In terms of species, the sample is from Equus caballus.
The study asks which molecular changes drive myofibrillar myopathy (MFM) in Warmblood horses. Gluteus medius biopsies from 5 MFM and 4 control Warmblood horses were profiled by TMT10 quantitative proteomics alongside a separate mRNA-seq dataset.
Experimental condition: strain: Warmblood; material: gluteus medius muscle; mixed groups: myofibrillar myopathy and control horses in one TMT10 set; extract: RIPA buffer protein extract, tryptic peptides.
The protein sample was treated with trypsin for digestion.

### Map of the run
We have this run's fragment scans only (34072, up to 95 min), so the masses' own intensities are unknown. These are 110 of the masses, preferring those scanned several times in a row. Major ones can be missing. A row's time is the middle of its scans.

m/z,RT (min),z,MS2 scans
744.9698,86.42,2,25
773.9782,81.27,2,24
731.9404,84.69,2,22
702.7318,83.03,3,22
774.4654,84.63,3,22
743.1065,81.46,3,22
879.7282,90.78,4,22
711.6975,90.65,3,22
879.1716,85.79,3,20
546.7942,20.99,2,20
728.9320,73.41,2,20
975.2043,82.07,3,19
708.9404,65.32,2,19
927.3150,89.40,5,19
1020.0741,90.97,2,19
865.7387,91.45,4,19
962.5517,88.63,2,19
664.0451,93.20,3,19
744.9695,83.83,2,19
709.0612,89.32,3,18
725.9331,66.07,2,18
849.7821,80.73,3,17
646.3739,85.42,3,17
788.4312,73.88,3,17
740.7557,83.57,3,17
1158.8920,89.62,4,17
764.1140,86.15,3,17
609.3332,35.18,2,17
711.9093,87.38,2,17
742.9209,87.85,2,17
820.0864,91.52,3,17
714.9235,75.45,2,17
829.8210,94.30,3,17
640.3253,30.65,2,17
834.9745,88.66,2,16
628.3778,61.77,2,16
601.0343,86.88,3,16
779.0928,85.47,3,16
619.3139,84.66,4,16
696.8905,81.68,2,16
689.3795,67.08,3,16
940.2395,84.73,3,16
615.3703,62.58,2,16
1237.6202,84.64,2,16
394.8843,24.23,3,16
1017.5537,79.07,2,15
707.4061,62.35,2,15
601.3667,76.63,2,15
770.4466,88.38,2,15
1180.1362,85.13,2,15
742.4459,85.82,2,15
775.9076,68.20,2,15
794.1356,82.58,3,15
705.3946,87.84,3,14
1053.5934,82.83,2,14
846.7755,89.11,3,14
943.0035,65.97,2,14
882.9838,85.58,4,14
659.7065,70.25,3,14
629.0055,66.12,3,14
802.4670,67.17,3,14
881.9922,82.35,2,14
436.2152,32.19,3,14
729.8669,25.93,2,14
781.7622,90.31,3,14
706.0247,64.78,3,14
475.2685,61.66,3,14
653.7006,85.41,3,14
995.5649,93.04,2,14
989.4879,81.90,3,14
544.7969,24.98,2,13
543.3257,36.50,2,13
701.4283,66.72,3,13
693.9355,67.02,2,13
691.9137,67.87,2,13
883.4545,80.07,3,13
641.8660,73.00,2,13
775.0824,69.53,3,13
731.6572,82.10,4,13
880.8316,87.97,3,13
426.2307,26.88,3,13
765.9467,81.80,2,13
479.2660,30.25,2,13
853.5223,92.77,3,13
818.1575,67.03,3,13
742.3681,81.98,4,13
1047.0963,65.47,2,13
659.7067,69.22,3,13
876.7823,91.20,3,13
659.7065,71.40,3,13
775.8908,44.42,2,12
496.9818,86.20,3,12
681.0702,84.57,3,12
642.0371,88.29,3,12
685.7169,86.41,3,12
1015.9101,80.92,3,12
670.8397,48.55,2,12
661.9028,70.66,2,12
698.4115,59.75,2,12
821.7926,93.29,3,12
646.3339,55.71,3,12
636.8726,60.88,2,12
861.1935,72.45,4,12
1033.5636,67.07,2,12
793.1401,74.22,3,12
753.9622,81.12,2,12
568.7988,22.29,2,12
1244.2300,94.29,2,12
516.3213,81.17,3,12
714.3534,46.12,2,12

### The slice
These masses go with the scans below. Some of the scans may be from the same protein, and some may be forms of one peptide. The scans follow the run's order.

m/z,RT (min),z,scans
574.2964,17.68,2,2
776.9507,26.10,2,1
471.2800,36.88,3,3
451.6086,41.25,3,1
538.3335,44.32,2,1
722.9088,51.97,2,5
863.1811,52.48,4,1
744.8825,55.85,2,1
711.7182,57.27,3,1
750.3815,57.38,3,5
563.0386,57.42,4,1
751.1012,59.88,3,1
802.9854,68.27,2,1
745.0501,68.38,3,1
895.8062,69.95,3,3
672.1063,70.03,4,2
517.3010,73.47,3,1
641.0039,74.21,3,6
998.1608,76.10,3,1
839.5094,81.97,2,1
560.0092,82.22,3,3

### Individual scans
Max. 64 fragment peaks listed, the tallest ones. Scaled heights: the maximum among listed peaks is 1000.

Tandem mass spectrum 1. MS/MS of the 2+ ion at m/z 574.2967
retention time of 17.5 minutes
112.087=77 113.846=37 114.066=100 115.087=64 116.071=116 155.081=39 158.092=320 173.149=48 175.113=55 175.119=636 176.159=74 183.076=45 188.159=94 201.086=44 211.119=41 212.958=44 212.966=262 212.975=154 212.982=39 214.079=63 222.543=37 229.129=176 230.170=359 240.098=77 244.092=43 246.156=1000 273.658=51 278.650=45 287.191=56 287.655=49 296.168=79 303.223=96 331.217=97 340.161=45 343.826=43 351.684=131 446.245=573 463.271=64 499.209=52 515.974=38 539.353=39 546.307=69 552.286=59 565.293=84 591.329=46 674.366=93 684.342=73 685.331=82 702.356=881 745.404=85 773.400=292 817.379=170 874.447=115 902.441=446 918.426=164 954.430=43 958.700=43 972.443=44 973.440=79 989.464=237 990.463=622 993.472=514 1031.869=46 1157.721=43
Assignment: (+229.16)-TDQQAEAR [0.99]
Marked peaks: immonium R-17 112.087, y1-17 158.092, y1 175.119, AE-18 internal 183.076, AE internal 201.086, y2-17 229.129, intact tag 230.170, DQ internal 244.092, y2 246.156, a1 303.223, b1 331.217, y6^2+ 351.684, b2 446.245, a3 546.307, precursor-18^2+ 565.293, a4 674.366, b4-17 685.331, b4 702.356, a5 745.404, b5 773.400, y7 817.379, a6 874.447, b6 902.441

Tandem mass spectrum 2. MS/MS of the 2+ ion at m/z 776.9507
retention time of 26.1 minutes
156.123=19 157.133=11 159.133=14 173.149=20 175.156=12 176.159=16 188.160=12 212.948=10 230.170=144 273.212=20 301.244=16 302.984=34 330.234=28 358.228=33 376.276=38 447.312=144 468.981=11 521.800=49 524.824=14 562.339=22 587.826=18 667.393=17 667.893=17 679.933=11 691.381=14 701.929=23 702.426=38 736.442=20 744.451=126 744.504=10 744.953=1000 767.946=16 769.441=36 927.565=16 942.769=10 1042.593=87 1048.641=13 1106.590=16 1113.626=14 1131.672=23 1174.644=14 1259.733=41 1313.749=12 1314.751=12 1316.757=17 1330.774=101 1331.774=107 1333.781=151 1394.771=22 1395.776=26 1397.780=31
Assignment: (+229.16)-QM(+15.99)K(+229.16)EDAK(+229.16) [0.90]
Marked peaks: intact tag 230.170, a1 330.234, b1 358.228, y1 376.276, y2 447.312, y5^2+ 524.824, y3 562.339, y4 691.381, precursor-64^2+ 744.953, precursor-18^2+ 767.946, b4-64 927.565, b5-64 1042.593, y5 1048.641, b5 1106.590, b6-64 1113.626, y6-64 1131.672

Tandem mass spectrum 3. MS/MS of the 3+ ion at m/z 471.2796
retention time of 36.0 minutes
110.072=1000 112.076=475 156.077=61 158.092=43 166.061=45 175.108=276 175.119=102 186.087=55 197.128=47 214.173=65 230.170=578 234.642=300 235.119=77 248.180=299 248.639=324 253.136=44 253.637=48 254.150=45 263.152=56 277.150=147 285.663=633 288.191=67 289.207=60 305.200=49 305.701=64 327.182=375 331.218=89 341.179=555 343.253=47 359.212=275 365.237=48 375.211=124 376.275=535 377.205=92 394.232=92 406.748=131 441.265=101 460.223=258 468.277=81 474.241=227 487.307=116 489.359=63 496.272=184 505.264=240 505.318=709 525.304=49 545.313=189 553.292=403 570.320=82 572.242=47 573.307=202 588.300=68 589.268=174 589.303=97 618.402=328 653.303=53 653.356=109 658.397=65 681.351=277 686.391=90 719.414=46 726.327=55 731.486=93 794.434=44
Assignment: (+229.16)-EHGQLIEK(+229.16) [0.99]
Marked peaks: immonium H 110.072, GQ-28 internal 158.092, GQ internal 186.087, intact tag 230.170, b2^2+ 248.639, b3^2+ 277.150, a1 331.218, b4^2+ 341.179, b1 359.212, y1 376.275, a2 468.277, y2-18 487.307, b2 496.272, y2 505.318, b3 553.292, y3 618.402, a4 653.356, b4 681.351, y4 731.486, b5 794.434

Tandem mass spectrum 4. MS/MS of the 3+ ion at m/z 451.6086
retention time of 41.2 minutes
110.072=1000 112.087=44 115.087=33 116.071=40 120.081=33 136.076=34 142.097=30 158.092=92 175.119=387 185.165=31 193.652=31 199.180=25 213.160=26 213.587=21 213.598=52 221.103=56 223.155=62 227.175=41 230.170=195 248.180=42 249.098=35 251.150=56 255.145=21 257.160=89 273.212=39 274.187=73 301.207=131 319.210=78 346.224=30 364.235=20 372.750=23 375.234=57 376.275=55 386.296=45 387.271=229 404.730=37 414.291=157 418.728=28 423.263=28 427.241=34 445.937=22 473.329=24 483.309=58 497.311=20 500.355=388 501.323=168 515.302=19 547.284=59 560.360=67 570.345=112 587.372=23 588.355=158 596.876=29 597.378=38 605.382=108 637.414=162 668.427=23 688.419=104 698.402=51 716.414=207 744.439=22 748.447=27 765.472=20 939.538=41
Assignment: (+229.16)-AISSQHLIVR [0.99]
Marked peaks: immonium H 110.072, immonium R-17 112.087, y1-17 158.092, y1 175.119, IV-28 internal 185.165, LI-28 internal 199.180, IV internal 213.160, HL-28 internal 223.155, LI internal 227.175, intact tag 230.170, HL internal 251.150, y2-17 257.160, a1 273.212, y2 274.187, b1 301.207, y5^2+ 319.210, HLI internal 364.235, a2 386.296, y3 387.271, b2 414.291, b6-17^2+ 418.728, b6^2+ 427.241, precursor-17^3+ 445.937, a3 473.329, b3-18 483.309, y4 500.355, b3 501.323, a4 560.360, b4-18 570.345, b4 588.355, y5 637.414, a5 688.419, b5-18 698.402, b5 716.414, y6-17 748.447, y6 765.472, y8 939.538

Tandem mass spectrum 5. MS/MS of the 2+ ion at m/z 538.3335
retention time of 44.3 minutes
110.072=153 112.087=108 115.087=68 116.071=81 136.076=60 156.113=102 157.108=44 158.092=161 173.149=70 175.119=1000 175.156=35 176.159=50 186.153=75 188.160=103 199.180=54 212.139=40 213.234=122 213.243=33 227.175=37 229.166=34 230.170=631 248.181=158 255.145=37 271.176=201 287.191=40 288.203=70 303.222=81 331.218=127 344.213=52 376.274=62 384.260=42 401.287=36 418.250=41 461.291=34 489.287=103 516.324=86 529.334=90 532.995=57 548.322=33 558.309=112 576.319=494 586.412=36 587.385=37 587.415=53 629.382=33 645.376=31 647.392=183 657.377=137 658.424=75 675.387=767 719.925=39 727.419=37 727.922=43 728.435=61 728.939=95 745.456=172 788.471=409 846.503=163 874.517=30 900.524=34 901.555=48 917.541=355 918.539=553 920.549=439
Assignment: (+229.16)-TSASVILR [0.99]
Marked peaks: immonium R-17 112.087, y1-18 157.108, y1-17 158.092, y1 175.119, IL-28 internal 199.180, IL internal 227.175, intact tag 230.170, y2-17 271.176, y2 288.203, a1 303.222, b1 331.218, y3-17 384.260, y3 401.287, b2 418.250, a3 461.291, b3 489.287, precursor-18^2+ 529.334, a4 548.322, b4-18 558.309, b4 576.319, y5 587.385, a5 647.392, b5-18 657.377, y6 658.424, b5 675.387, y7-17 728.435, y7 745.456, b6 788.471, b7 901.555

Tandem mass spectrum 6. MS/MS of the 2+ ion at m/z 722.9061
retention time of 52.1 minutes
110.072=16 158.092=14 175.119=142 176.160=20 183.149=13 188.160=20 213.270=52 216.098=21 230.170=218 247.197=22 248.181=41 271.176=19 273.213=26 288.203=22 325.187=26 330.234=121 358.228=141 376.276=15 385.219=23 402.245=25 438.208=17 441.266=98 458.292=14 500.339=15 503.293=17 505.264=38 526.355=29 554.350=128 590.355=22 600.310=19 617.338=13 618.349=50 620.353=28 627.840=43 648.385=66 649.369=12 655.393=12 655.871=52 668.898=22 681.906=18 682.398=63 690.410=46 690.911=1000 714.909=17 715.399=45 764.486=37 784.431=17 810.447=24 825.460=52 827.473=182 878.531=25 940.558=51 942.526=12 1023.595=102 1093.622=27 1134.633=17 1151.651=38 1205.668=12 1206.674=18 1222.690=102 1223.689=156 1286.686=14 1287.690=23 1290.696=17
Assignment: (+229.16)-QM(+15.99)LPLNTNIR [0.99]
Marked peaks: y1-17 158.092, y1 175.119, intact tag 230.170, y2-17 271.176, y2 288.203, PLN internal 325.187, a1 330.234, b1 358.228, y3-17 385.219, y3 402.245, b2-64 441.266, y4 503.293, b2 505.264, b3-64 554.350, a3 590.355, y5-17 600.310, y5 617.338, b3 618.349, precursor-64^2+ 690.911, b4 715.399, b5-64 764.486, y7-17 810.447, y7 827.473, b6-64 878.531, y8 940.558, b6 942.526, y9-64 1023.595, b8-64 1093.622

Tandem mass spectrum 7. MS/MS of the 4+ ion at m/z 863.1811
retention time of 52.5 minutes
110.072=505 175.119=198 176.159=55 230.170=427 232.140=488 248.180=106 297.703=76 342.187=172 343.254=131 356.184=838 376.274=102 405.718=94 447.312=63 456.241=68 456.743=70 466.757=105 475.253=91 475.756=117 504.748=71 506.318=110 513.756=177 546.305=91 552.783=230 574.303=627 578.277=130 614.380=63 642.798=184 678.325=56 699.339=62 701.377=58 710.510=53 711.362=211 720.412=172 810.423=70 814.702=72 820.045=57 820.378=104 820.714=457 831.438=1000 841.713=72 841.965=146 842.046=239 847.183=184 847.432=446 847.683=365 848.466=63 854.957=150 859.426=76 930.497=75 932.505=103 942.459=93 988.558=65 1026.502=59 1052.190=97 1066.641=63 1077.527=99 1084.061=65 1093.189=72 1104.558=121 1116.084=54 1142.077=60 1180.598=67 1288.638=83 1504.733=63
Assignment: (+229.16)-ASGEHVTDEELESLM(+15.99)K(+229.16)DGDK(+229.16)NNDGR [0.99]
Marked peaks: immonium H 110.072, y1 175.119, intact tag 230.170, y2 232.140, b5^2+ 356.184, b6^2+ 405.718, b7^2+ 456.241, b7^2+ 13C 456.743, y6^2+ 466.757, b8-18^2+ 504.748, b8^2+ 513.756, a4 546.305, y8^2+ 552.783, b4 574.303, b9^2+ 578.277, b10^2+ 642.798, b11^2+ 699.339, DK(+229.16)NN internal 701.377, b5 711.362, b6 810.423, precursor-64^4+ 847.183, precursor-64^4+ 13C 847.432, precursor-64^4+ 13C2 847.683, y6 932.505, b8 1026.502, y8 1104.558

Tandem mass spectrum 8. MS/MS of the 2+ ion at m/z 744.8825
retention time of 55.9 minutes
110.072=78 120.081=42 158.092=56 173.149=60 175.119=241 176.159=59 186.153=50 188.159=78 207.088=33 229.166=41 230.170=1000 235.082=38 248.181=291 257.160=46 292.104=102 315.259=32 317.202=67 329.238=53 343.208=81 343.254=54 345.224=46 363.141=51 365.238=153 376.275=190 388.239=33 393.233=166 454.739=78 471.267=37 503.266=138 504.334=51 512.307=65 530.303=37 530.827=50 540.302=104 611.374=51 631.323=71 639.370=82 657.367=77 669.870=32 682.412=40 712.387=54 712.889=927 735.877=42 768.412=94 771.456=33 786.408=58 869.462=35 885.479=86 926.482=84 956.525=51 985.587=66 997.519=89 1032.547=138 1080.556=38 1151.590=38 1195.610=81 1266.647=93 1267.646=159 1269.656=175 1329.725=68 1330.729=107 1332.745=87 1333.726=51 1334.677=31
Assignment: (+229.16)-YFVETGAM(+15.99)AVR [0.99]
Marked peaks: immonium F 120.081, y1-17 158.092, y1 175.119, intact tag 230.170, y2-17 257.160, y3 345.224, a1 365.238, b1 393.233, a2 512.307, b2 540.302, a3 611.374, b3 639.370, y7-64 657.367, precursor-64^2+ 712.889, precursor-18^2+ 735.877, b4 768.412, y8-64 786.408, b5 869.462, y9-64 885.479, b6 926.482, b7 997.519, y10-64 1032.547, b8-64 1080.556, b9-64 1151.590

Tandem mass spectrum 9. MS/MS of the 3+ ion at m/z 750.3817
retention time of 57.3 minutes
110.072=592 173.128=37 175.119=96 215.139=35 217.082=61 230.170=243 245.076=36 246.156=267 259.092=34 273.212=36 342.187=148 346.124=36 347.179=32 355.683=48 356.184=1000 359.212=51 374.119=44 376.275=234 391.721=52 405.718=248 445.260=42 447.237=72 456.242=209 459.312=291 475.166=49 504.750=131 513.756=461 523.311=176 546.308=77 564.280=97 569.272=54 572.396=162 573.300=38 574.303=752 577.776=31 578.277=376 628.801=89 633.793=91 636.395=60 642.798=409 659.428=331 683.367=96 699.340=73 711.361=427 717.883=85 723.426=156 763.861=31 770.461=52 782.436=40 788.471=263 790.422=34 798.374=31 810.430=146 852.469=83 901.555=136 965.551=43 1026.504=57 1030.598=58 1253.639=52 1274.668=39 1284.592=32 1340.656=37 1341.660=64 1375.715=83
Relative to scan 7, the neutral mass is about 1200.57 Da lighter. Recurring here: that scan's b6, b6^2+, b7^2+, b8, b8^2+, b9^2+, b10^2+ and b11^2+.
Assignment: (+229.16)-ASGEHVTDEELESLM(+15.99)K(+229.16) [0.99]
Marked peaks: immonium H 110.072, TD internal 217.082, intact tag 230.170, DE internal 245.076, EE internal 259.092, a1 273.212, TDE internal 346.124, b5-18^2+ 347.179, b5^2+ 356.184, DEE internal 374.119, y1 376.275, b6^2+ 405.718, b3 445.260, b7-18^2+ 447.237, b7^2+ 456.242, y2-64 459.312, TDEE internal 475.166, b8-18^2+ 504.750, b8^2+ 513.756, y2 523.311, a4 546.308, b9-18^2+ 569.272, y3-64 572.396, b4 574.303, b9^2+ 578.277, b10-18^2+ 633.793, y3 636.395, b10^2+ 642.798, y4-64 659.428, a5 683.367, b11^2+ 699.340, b5 711.361, y4 723.426, b12^2+ 763.861, a6 782.436, y5-64 788.471, b13-18^2+ 798.374, b6 810.430, y5 852.469, y6-64 901.555, y6 965.551, b8 1026.504, y7-64 1030.598, y9-64 1274.668, b10 1284.592, y10-64 1375.715

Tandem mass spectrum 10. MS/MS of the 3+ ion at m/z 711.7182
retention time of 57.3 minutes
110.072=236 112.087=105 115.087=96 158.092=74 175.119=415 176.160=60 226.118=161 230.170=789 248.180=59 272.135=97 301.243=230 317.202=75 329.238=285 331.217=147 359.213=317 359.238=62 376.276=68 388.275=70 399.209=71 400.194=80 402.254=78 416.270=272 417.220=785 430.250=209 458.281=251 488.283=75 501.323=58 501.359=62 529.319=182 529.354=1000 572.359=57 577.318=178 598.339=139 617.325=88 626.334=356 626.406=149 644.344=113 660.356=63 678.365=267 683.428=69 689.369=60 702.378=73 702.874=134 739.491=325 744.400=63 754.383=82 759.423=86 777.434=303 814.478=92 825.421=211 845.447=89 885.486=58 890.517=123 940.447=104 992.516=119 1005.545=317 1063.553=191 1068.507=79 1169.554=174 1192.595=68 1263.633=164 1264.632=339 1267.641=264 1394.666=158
Assignment: (+229.16)-SVLPIPQTQDAHEEALR [0.99]
Marked peaks: immonium H 110.072, immonium R-17 112.087, y1-17 158.092, y1 175.119, intact tag 230.170, b1 317.202, y3 359.238, a2 388.275, b2 416.270, y4 488.283, a3 501.359, b3 529.354, y5 617.325, b4 626.406, b5 739.491, y6 754.383, y7 825.421, y8 940.447, y9 1068.507, y10 1169.554, y12 1394.666
Likely co-fragmented peptide: (+229.16)-EAFTVIDQNR (2+), giving y3 417.220, b2 430.250, b3 577.318, b4 678.365, y6 744.400, b5 777.434, y7 845.447, b6 890.517, y8 992.516, b7 1005.545, y9 1063.553

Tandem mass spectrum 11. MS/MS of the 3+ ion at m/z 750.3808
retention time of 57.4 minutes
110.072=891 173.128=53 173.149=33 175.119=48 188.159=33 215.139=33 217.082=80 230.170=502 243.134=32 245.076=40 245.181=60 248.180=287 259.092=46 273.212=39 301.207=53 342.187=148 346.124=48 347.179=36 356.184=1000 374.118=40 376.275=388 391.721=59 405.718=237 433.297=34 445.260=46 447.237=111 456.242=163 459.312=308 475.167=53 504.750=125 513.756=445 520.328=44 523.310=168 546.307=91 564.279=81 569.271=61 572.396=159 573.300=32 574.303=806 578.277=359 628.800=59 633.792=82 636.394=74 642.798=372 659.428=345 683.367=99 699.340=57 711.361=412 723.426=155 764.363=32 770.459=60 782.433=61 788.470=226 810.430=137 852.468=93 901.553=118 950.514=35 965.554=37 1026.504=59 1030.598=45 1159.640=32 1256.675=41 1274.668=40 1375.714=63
Same precursor as scan 9 and at about the same time. The peaks in common include scan 9's b10^2+, b11^2+, y1, y2, y3, y4, y5 and y6.
Assignment: (+229.16)-ASGEHVTDEELESLM(+15.99)K(+229.16) [0.99]
Marked peaks: immonium H 110.072, EL-28 internal 215.139, TD internal 217.082, intact tag 230.170, EL internal 243.134, DE internal 245.076, EE internal 259.092, a1 273.212, b1 301.207, TDE internal 346.124, b5-18^2+ 347.179, b5^2+ 356.184, DEE internal 374.118, y1 376.275, b6^2+ 405.718, b3 445.260, b7-18^2+ 447.237, b7^2+ 456.242, y2-64 459.312, TDEE internal 475.167, b8-18^2+ 504.750, b8^2+ 513.756, y2 523.310, a4 546.307, b9-18^2+ 569.271, y3-64 572.396, b4 574.303, b9^2+ 578.277, b10-18^2+ 633.792, y3 636.394, b10^2+ 642.798, y4-64 659.428, a5 683.367, b11^2+ 699.340, b5 711.361, y4 723.426, a6 782.433, y5-64 788.470, b6 810.430, y5 852.468, y6-64 901.553, y6 965.554, b8 1026.504, y7-64 1030.598, y8-64 1159.640, y9-64 1274.668, y10-64 1375.714

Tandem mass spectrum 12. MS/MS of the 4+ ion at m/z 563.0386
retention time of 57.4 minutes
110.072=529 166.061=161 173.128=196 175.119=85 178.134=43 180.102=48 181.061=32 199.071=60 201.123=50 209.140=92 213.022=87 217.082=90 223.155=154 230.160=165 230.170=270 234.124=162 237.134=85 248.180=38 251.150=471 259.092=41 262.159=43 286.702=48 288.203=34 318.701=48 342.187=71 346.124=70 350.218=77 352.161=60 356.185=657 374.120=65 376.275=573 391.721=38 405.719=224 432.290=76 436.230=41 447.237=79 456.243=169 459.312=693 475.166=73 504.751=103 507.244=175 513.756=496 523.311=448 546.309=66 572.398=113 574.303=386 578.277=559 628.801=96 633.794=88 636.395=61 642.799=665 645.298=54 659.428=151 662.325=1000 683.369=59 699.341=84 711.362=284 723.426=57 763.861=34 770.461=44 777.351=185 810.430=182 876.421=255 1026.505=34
The same neutral mass as scan 9, in a different charge state and at about the same time. The peaks in common include that scan's b9^2+, b10^2+, b11^2+, b12^2+, y1, y2, y3 and y4.
Assignment: (+229.16)-ASGEHVTDEELESLM(+15.99)K(+229.16) [0.99]
Marked peaks: immonium H 110.072, VT-28 internal 173.128, TD-18 internal 199.071, VT internal 201.123, HV-28 internal 209.140, TD internal 217.082, y2-64^2+ 230.160, intact tag 230.170, HV internal 237.134, EE internal 259.092, y2^2+ 262.159, y3-64^2+ 286.702, y3^2+ 318.701, TDE internal 346.124, b5^2+ 356.185, DEE internal 374.120, y1 376.275, b6^2+ 405.719, b7-18^2+ 447.237, b7^2+ 456.243, y2-64 459.312, TDEE internal 475.166, b8-18^2+ 504.751, b8^2+ 513.756, y2 523.311, a4 546.309, y3-64 572.398, b4 574.303, b9^2+ 578.277, b10-18^2+ 633.794, y3 636.395, b10^2+ 642.799, y4-64 659.428, a5 683.369, b11^2+ 699.341, b5 711.362, y4 723.426, b12^2+ 763.861, b6 810.430, b8 1026.505

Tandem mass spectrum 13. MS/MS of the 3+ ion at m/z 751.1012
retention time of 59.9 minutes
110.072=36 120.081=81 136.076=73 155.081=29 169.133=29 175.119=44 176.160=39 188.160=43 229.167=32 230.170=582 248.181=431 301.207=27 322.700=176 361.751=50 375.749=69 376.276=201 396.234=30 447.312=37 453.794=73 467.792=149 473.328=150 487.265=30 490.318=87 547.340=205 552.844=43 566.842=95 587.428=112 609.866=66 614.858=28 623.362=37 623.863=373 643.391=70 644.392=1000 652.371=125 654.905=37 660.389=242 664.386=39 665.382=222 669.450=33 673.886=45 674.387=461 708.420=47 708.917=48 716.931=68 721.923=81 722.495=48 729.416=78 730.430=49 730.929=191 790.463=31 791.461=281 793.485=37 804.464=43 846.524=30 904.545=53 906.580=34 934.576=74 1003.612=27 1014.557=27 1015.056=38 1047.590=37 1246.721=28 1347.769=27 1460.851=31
Assignment: (+229.16)-K(+229.16)YPSPTNTLFPGNK(+229.16) [0.99]
Marked peaks: immonium F 120.081, immonium Y 136.076, PG internal 155.081, intact tag 230.170, y4^2+ 322.700, b2^2+ 375.749, y1 376.276, y5^2+ 396.234, b4^2+ 467.792, y2 490.318, y3 547.340, b6^2+ 566.842, b1 587.428, b7-18^2+ 614.858, b7^2+ 623.863, y4 644.392, b8-18^2+ 665.382, b8^2+ 674.387, b9-18^2+ 721.923, a2 722.495, b9^2+ 730.929, y5 791.461, b10^2+ 804.464, y6 904.545, a4 906.580, b4 934.576, b7 1246.721, b8 1347.769, b9 1460.851

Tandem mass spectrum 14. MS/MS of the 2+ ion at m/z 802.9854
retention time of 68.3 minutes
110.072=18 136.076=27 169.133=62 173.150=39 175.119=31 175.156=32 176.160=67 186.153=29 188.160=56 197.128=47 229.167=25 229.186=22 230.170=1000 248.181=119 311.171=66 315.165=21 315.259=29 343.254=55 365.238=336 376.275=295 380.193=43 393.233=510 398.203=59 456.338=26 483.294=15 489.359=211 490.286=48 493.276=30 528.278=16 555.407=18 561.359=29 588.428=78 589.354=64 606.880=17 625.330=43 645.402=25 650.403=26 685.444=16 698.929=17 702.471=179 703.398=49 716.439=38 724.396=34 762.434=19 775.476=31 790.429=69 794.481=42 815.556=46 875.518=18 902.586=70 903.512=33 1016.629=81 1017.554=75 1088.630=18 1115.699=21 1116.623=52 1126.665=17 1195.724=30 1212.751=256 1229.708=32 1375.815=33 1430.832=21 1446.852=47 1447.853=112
Assignment: (+229.16)-YPVNSINVLK(+229.16) [0.99]
Marked peaks: immonium Y 136.076, PV-28 internal 169.133, PV internal 197.128, intact tag 230.170, PVN internal 311.171, NSI internal 315.165, a1 365.238, y1 376.275, b1 393.233, PVNS internal 398.203, y2 489.359, b2 490.286, a3 561.359, y3 588.428, b3 589.354, y9^2+ 606.880, PVNSIN internal 625.330, y4-17 685.444, y4 702.471, b4 703.398, a5 762.434, b5 790.429, precursor-17^2+ 794.481, y5 815.556, a6 875.518, y6 902.586, b6 903.512, y7 1016.629, b7 1017.554, a8 1088.630, y8 1115.699, b8 1116.623, y9-17 1195.724, y9 1212.751, b9 1229.708

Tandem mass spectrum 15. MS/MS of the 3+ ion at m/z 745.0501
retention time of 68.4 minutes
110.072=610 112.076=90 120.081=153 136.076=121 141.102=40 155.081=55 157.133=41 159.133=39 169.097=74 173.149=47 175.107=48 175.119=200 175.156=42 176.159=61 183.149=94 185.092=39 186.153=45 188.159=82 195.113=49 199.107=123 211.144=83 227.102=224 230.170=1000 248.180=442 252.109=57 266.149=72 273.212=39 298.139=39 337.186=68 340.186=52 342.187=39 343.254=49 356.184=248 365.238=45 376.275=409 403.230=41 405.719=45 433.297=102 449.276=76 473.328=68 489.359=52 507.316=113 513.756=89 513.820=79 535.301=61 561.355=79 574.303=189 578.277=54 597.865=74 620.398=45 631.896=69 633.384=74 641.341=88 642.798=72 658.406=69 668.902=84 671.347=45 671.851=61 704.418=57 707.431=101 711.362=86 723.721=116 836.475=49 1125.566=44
Relative to scan 11, the neutral mass is about 15.99 Da lighter. Recurring here: scan 11's b4, b5, b5^2+, b6^2+, b8^2+, b9^2+, b10^2+ and y1. Shifted by that mass: that scan's y2 to 507.316, y3 to 620.398, y4 to 707.431, y5 to 836.475.
Assignment: (+229.16)-ASGEHVTDEELESLMK(+229.16) [0.99]
Marked peaks: immonium H 110.072, intact tag 230.170, a1 273.212, b5^2+ 356.184, y1 376.275, b6^2+ 405.719, y2 507.316, b8^2+ 513.756, b4 574.303, b9^2+ 578.277, y3 620.398, b10^2+ 642.798, y4 707.431, b5 711.362, y5 836.475

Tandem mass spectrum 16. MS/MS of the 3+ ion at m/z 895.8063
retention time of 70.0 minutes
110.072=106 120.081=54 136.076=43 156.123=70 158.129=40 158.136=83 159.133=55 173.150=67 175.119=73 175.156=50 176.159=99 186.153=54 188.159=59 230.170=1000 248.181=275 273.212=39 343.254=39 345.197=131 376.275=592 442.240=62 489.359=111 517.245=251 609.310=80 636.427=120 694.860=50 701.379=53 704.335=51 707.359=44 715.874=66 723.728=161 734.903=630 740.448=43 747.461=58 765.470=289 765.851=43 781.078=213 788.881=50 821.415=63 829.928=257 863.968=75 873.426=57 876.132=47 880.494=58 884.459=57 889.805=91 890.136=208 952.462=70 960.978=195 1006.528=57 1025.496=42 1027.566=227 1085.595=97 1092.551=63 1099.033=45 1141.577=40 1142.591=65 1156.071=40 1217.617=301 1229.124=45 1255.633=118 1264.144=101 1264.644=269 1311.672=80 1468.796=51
Assignment: (+229.16)-DGDK(+229.16)NNDGRIDFDEFLK(+229.16) [0.99]
Marked peaks: immonium F 120.081, intact tag 230.170, b1 345.197, y1 376.275, DGRI internal 442.240, y2 489.359, b3 517.245, b7^2+ 609.310, y3 636.427, DK(+229.16)NN internal 701.379, b9-17^2+ 707.359, b9^2+ 715.874, y14^3+ 723.728, y10^2+ 734.903, y4-18 747.461, y4 765.470, y16^3+ 781.078, b11-17^2+ 821.415, b11^2+ 829.928, y5 880.494, precursor-18^3+ 889.805, precursor-17^3+ 890.136, b13-17^2+ 952.462, b13^2+ 960.978, b14^2+ 1025.496, y6 1027.566, b15^2+ 1099.033, y7 1142.591, b7 1217.617, y10 1468.796

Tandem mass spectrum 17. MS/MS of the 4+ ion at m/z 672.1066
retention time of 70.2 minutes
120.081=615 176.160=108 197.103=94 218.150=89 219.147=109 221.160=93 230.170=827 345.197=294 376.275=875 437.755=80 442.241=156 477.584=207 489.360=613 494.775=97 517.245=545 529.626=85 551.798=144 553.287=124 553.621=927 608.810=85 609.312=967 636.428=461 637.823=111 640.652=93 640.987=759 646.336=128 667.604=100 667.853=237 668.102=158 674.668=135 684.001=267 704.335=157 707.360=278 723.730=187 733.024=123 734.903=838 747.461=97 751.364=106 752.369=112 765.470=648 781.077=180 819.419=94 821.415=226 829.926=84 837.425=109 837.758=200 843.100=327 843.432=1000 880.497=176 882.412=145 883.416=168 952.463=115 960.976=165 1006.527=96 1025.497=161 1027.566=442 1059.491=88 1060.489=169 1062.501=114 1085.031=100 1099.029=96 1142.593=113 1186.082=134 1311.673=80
Same neutral mass as scan 16, at another charge and at about the same time. Recurring here: that scan's y3, y4, y5, y6, y7, y10^2+, y14^3+ and y16^3+.
Assignment: (+229.16)-DGDK(+229.16)NNDGRIDFDEFLK(+229.16) [0.99]
Marked peaks: immonium F 120.081, intact tag 230.170, b1 345.197, y1 376.275, b4^2+ 437.755, DGRI internal 442.241, b9^3+ 477.584, y2 489.360, b5^2+ 494.775, b3 517.245, b6^2+ 551.798, b11^3+ 553.621, b7^2+ 609.312, y3 636.428, b8^2+ 637.823, b13^3+ 640.987, precursor-18^4+ 667.604, precursor-17^4+ 667.853, precursor-17^4+ 13C 668.102, b14^3+ 684.001, b9-17^2+ 707.360, y14^3+ 723.730, b15^3+ 733.024, y10^2+ 734.903, y4-18 747.461, y4 765.470, y16^3+ 781.077, b11-17^2+ 821.415, b11^2+ 829.926, y5 880.497, b13-17^2+ 952.463, b13^2+ 960.976, b14^2+ 1025.497, y6 1027.566, b15^2+ 1099.029, y7 1142.593

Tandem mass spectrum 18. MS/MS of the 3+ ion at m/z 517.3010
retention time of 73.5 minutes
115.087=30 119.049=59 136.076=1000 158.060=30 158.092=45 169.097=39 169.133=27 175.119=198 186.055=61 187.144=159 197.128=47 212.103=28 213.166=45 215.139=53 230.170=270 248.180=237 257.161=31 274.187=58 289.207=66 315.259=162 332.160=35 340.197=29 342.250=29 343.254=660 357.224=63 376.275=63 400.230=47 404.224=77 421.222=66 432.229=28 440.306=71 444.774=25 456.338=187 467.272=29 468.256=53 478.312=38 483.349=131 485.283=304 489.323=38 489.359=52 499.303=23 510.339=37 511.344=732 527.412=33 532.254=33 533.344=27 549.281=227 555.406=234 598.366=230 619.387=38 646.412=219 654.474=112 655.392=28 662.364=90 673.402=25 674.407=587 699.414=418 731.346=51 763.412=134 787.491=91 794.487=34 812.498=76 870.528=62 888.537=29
Assignment: (+229.16)-LPAYLTIQM(+15.99)VR [0.99]
Marked peaks: immonium Y 136.076, y1-17 158.092, PA internal 169.097, y1 175.119, LT-28 internal 187.144, LT-18 internal 197.128, LT internal 215.139, intact tag 230.170, y2-17 257.161, y2 274.187, a1 315.259, PAY internal 332.160, b1 343.254, y3-64 357.224, y3 421.222, b2 440.306, a3 483.349, y4-64 485.283, b3 511.344, y4-17 532.254, y4 549.281, y5-64 598.366, a4 646.412, y5 662.364, b4 674.407, y6-64 699.414, y6 763.412, b5 787.491, y7-64 812.498, b6-18 870.528, b6 888.537

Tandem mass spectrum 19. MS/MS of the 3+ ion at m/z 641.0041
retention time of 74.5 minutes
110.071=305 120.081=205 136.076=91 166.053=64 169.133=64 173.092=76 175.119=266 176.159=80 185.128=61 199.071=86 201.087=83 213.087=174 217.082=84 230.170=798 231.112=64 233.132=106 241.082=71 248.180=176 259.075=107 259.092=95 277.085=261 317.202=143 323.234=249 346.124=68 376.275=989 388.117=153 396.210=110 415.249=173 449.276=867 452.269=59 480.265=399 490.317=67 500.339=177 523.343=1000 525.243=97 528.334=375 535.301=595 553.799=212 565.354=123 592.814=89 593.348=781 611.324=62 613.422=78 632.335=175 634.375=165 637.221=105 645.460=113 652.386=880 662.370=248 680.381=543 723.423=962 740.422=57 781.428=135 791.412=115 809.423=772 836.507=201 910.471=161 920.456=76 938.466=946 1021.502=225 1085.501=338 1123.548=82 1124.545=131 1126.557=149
Assignment: (+229.16)-SYLSEEM(+15.99)IAEFK(+229.16) [0.99]
Marked peaks: immonium F 120.081, immonium Y 136.076, AE-28 internal 173.092, IA internal 185.128, SE-18 internal 199.071, AE internal 201.087, SE internal 217.082, intact tag 230.170, EE-18 internal 241.082, EM(+15.99)-18 internal 259.075, EE internal 259.092, EM(+15.99) internal 277.085, b1 317.202, SEE internal 346.124, y1 376.275, a2 452.269, b2 480.265, y2 523.343, a3 565.354, b3 593.348, y3-18 634.375, y3 652.386, b4-18 662.370, b4 680.381, y4 723.423, a5 781.428, b5-18 791.412, b5 809.423, y5 836.507, a6 910.471, b6-18 920.456, b6 938.466, b7-64 1021.502, b7 1085.501

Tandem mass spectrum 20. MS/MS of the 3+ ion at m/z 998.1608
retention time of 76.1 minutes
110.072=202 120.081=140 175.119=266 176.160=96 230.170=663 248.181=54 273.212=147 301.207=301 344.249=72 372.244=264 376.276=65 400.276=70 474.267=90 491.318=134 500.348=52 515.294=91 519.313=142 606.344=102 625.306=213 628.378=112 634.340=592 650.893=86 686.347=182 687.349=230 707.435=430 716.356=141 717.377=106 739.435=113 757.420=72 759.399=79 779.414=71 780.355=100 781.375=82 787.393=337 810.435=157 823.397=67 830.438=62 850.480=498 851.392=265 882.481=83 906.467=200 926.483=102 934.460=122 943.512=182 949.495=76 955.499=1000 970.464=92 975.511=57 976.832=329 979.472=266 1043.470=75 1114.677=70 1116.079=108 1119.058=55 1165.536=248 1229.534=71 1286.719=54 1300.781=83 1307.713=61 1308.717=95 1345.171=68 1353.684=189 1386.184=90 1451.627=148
Assignment: (+229.16)-AAFDM(+15.99)FDADGGGDISVK(+229.16)ELGTVM(+15.99)R [0.90]
Marked peaks: immonium F 120.081, y1 175.119, intact tag 230.170, a1 273.212, b1 301.207, a2 344.249, b2 372.244, a3 491.318, y5-64 515.294, b3 519.313, a4 606.344, y6-64 628.378, b4 634.340, y11-64^2+ 707.435, b5-64 717.377, y11^2+ 739.435, y7-64 757.420, b5 781.375, y15-64^2+ 850.480, y15^2+ 882.481, y17-64^2+ 943.512, y17^2+ 975.511, precursor-64^3+ 976.832, b7-64 979.472, b7 1043.470, y8-64 1114.677, b9-64 1165.536, b9 1229.534, y10-64 1300.781, b13-64 1451.627

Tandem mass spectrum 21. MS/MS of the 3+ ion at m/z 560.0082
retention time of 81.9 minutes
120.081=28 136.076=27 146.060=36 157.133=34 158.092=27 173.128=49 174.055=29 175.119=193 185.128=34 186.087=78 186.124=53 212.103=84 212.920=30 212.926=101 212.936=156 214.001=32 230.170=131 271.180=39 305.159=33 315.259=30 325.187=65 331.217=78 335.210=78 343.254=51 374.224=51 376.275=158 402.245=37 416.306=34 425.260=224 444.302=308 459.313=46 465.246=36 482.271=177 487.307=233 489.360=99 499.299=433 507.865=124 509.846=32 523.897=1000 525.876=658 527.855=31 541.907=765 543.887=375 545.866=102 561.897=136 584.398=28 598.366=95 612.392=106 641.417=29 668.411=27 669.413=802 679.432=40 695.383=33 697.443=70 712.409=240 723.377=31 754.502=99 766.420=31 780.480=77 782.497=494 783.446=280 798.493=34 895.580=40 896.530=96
Assignment: (+229.16)-TLPAGLLANVPNLR [0.99]
Marked peaks: y1-17 158.092, y1 175.119, intact tag 230.170, PNL internal 325.187, b1 331.217, y3 402.245, a2 416.306, b2 444.302, y4-17 482.271, y4 499.299, a4 584.398, y5 598.366, b4 612.392, a5 641.417, b5 669.413, y6-17 695.383, y6 712.409, a6 754.502, y7-17 766.420, b6 782.497, y7 783.446, b7 895.580, y8 896.530

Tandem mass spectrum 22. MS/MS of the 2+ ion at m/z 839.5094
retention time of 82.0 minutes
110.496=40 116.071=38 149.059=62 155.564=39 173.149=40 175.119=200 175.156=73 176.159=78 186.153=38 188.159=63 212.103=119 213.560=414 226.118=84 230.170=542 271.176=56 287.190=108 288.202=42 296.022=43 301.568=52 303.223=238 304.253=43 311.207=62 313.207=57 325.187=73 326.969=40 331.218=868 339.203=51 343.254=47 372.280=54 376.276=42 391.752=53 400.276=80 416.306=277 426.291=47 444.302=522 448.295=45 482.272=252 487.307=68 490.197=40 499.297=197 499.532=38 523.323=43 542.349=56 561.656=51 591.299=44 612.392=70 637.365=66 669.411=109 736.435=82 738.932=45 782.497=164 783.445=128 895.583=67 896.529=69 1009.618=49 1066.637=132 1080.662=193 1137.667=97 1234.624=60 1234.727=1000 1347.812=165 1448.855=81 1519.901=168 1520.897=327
Same neutral mass as scan 21, in a different charge state and at about the same time. Recurring here: scan 21's b4, b5, b6, b7, y1, y4, y7 and y8.
Assignment: (+229.16)-TLPAGLLANVPNLR [0.99]
Marked peaks: y1 175.119, PN internal 212.103, PAG internal 226.118, intact tag 230.170, y2-17 271.176, y2 288.202, a1 303.223, PNL internal 325.187, b1 331.218, LPAG internal 339.203, a2 416.306, b2-18 426.291, b2 444.302, y4-17 482.272, y4 499.297, PAGLLA internal 523.323, b4 612.392, b5 669.411, b6 782.497, y7 783.445, b7 895.583, y8 896.529, y9 1009.618, y10 1066.637, b9 1080.662, y11 1137.667, y12 1234.727, y13 1347.812

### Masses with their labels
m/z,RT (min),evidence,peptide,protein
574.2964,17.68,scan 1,(+229.16)-TDQQAEAR,NCOA5
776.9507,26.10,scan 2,(+229.16)-QM(+15.99)K(+229.16)EDAK(+229.16),NCOA5
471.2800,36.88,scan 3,(+229.16)-EHGQLIEK(+229.16),XPO1
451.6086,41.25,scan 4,(+229.16)-AISSQHLIVR,EPB42
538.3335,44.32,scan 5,(+229.16)-TSASVILR,TCP1
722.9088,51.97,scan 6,(+229.16)-QM(+15.99)LPLNTNIR,XPO1
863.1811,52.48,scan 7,(+229.16)-ASGEHVTDEELESLM(+15.99)K(+229.16)DGDK(+229.16)NNDGR,NCOA5
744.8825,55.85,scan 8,(+229.16)-YFVETGAM(+15.99)AVR,TCP1
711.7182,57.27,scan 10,(+229.16)-SVLPIPQTQDAHEEALR,EPB42
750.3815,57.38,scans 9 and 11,(+229.16)-ASGEHVTDEELESLM(+15.99)K(+229.16),NCOA5
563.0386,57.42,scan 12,(+229.16)-ASGEHVTDEELESLM(+15.99)K(+229.16),NCOA5
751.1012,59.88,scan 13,(+229.16)-K(+229.16)YPSPTNTLFPGNK(+229.16),NTAN1
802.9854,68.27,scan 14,(+229.16)-YPVNSINVLK(+229.16),TCP1
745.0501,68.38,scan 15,(+229.16)-ASGEHVTDEELESLMK(+229.16),NCOA5
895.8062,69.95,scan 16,(+229.16)-DGDK(+229.16)NNDGRIDFDEFLK(+229.16),NCOA5
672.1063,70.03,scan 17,(+229.16)-DGDK(+229.16)NNDGRIDFDEFLK(+229.16),NCOA5
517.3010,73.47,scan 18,(+229.16)-LPAYLTIQM(+15.99)VR,USP14
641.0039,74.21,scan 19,(+229.16)-SYLSEEM(+15.99)IAEFK(+229.16),NCOA5
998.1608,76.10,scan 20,(+229.16)-AAFDM(+15.99)FDADGGGDISVK(+229.16)ELGTVM(+15.99)R,NCOA5
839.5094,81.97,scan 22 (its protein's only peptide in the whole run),(+229.16)-TLPAGLLANVPNLR,LRG1 (rests on one peptide)
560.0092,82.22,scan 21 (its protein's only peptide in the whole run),(+229.16)-TLPAGLLANVPNLR,LRG1 (rests on one peptide)

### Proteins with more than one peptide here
- Scans 1, 2, 7, 9, 11, 12, 15, 16, 17, 19 and 20: 7 peptides of Troponin C, skeletal muscle (NCOA5, F6W0D2). These scans cover residues 247-290, 328-334 and 367-399 of its 405 residues.
- Scans 3 and 6: 2 peptides of Exportin-1 (XPO1, A0A3Q2IHI6). These scans cover residues 344-353 and 380-387 of its 1119 residues.
- Scans 4 and 10: 2 peptides of Protein 4.2 (EPB42, F6ZDW1). These scans cover residues 32-41 and 234-250 of its 721 residues.
- Scans 5, 8 and 14: 3 peptides of T-complex protein 1 subunit alpha (TCP1, A0A3Q2HLJ5). These scans cover residues 197-206, 306-316 and 378-385 of its 563 residues.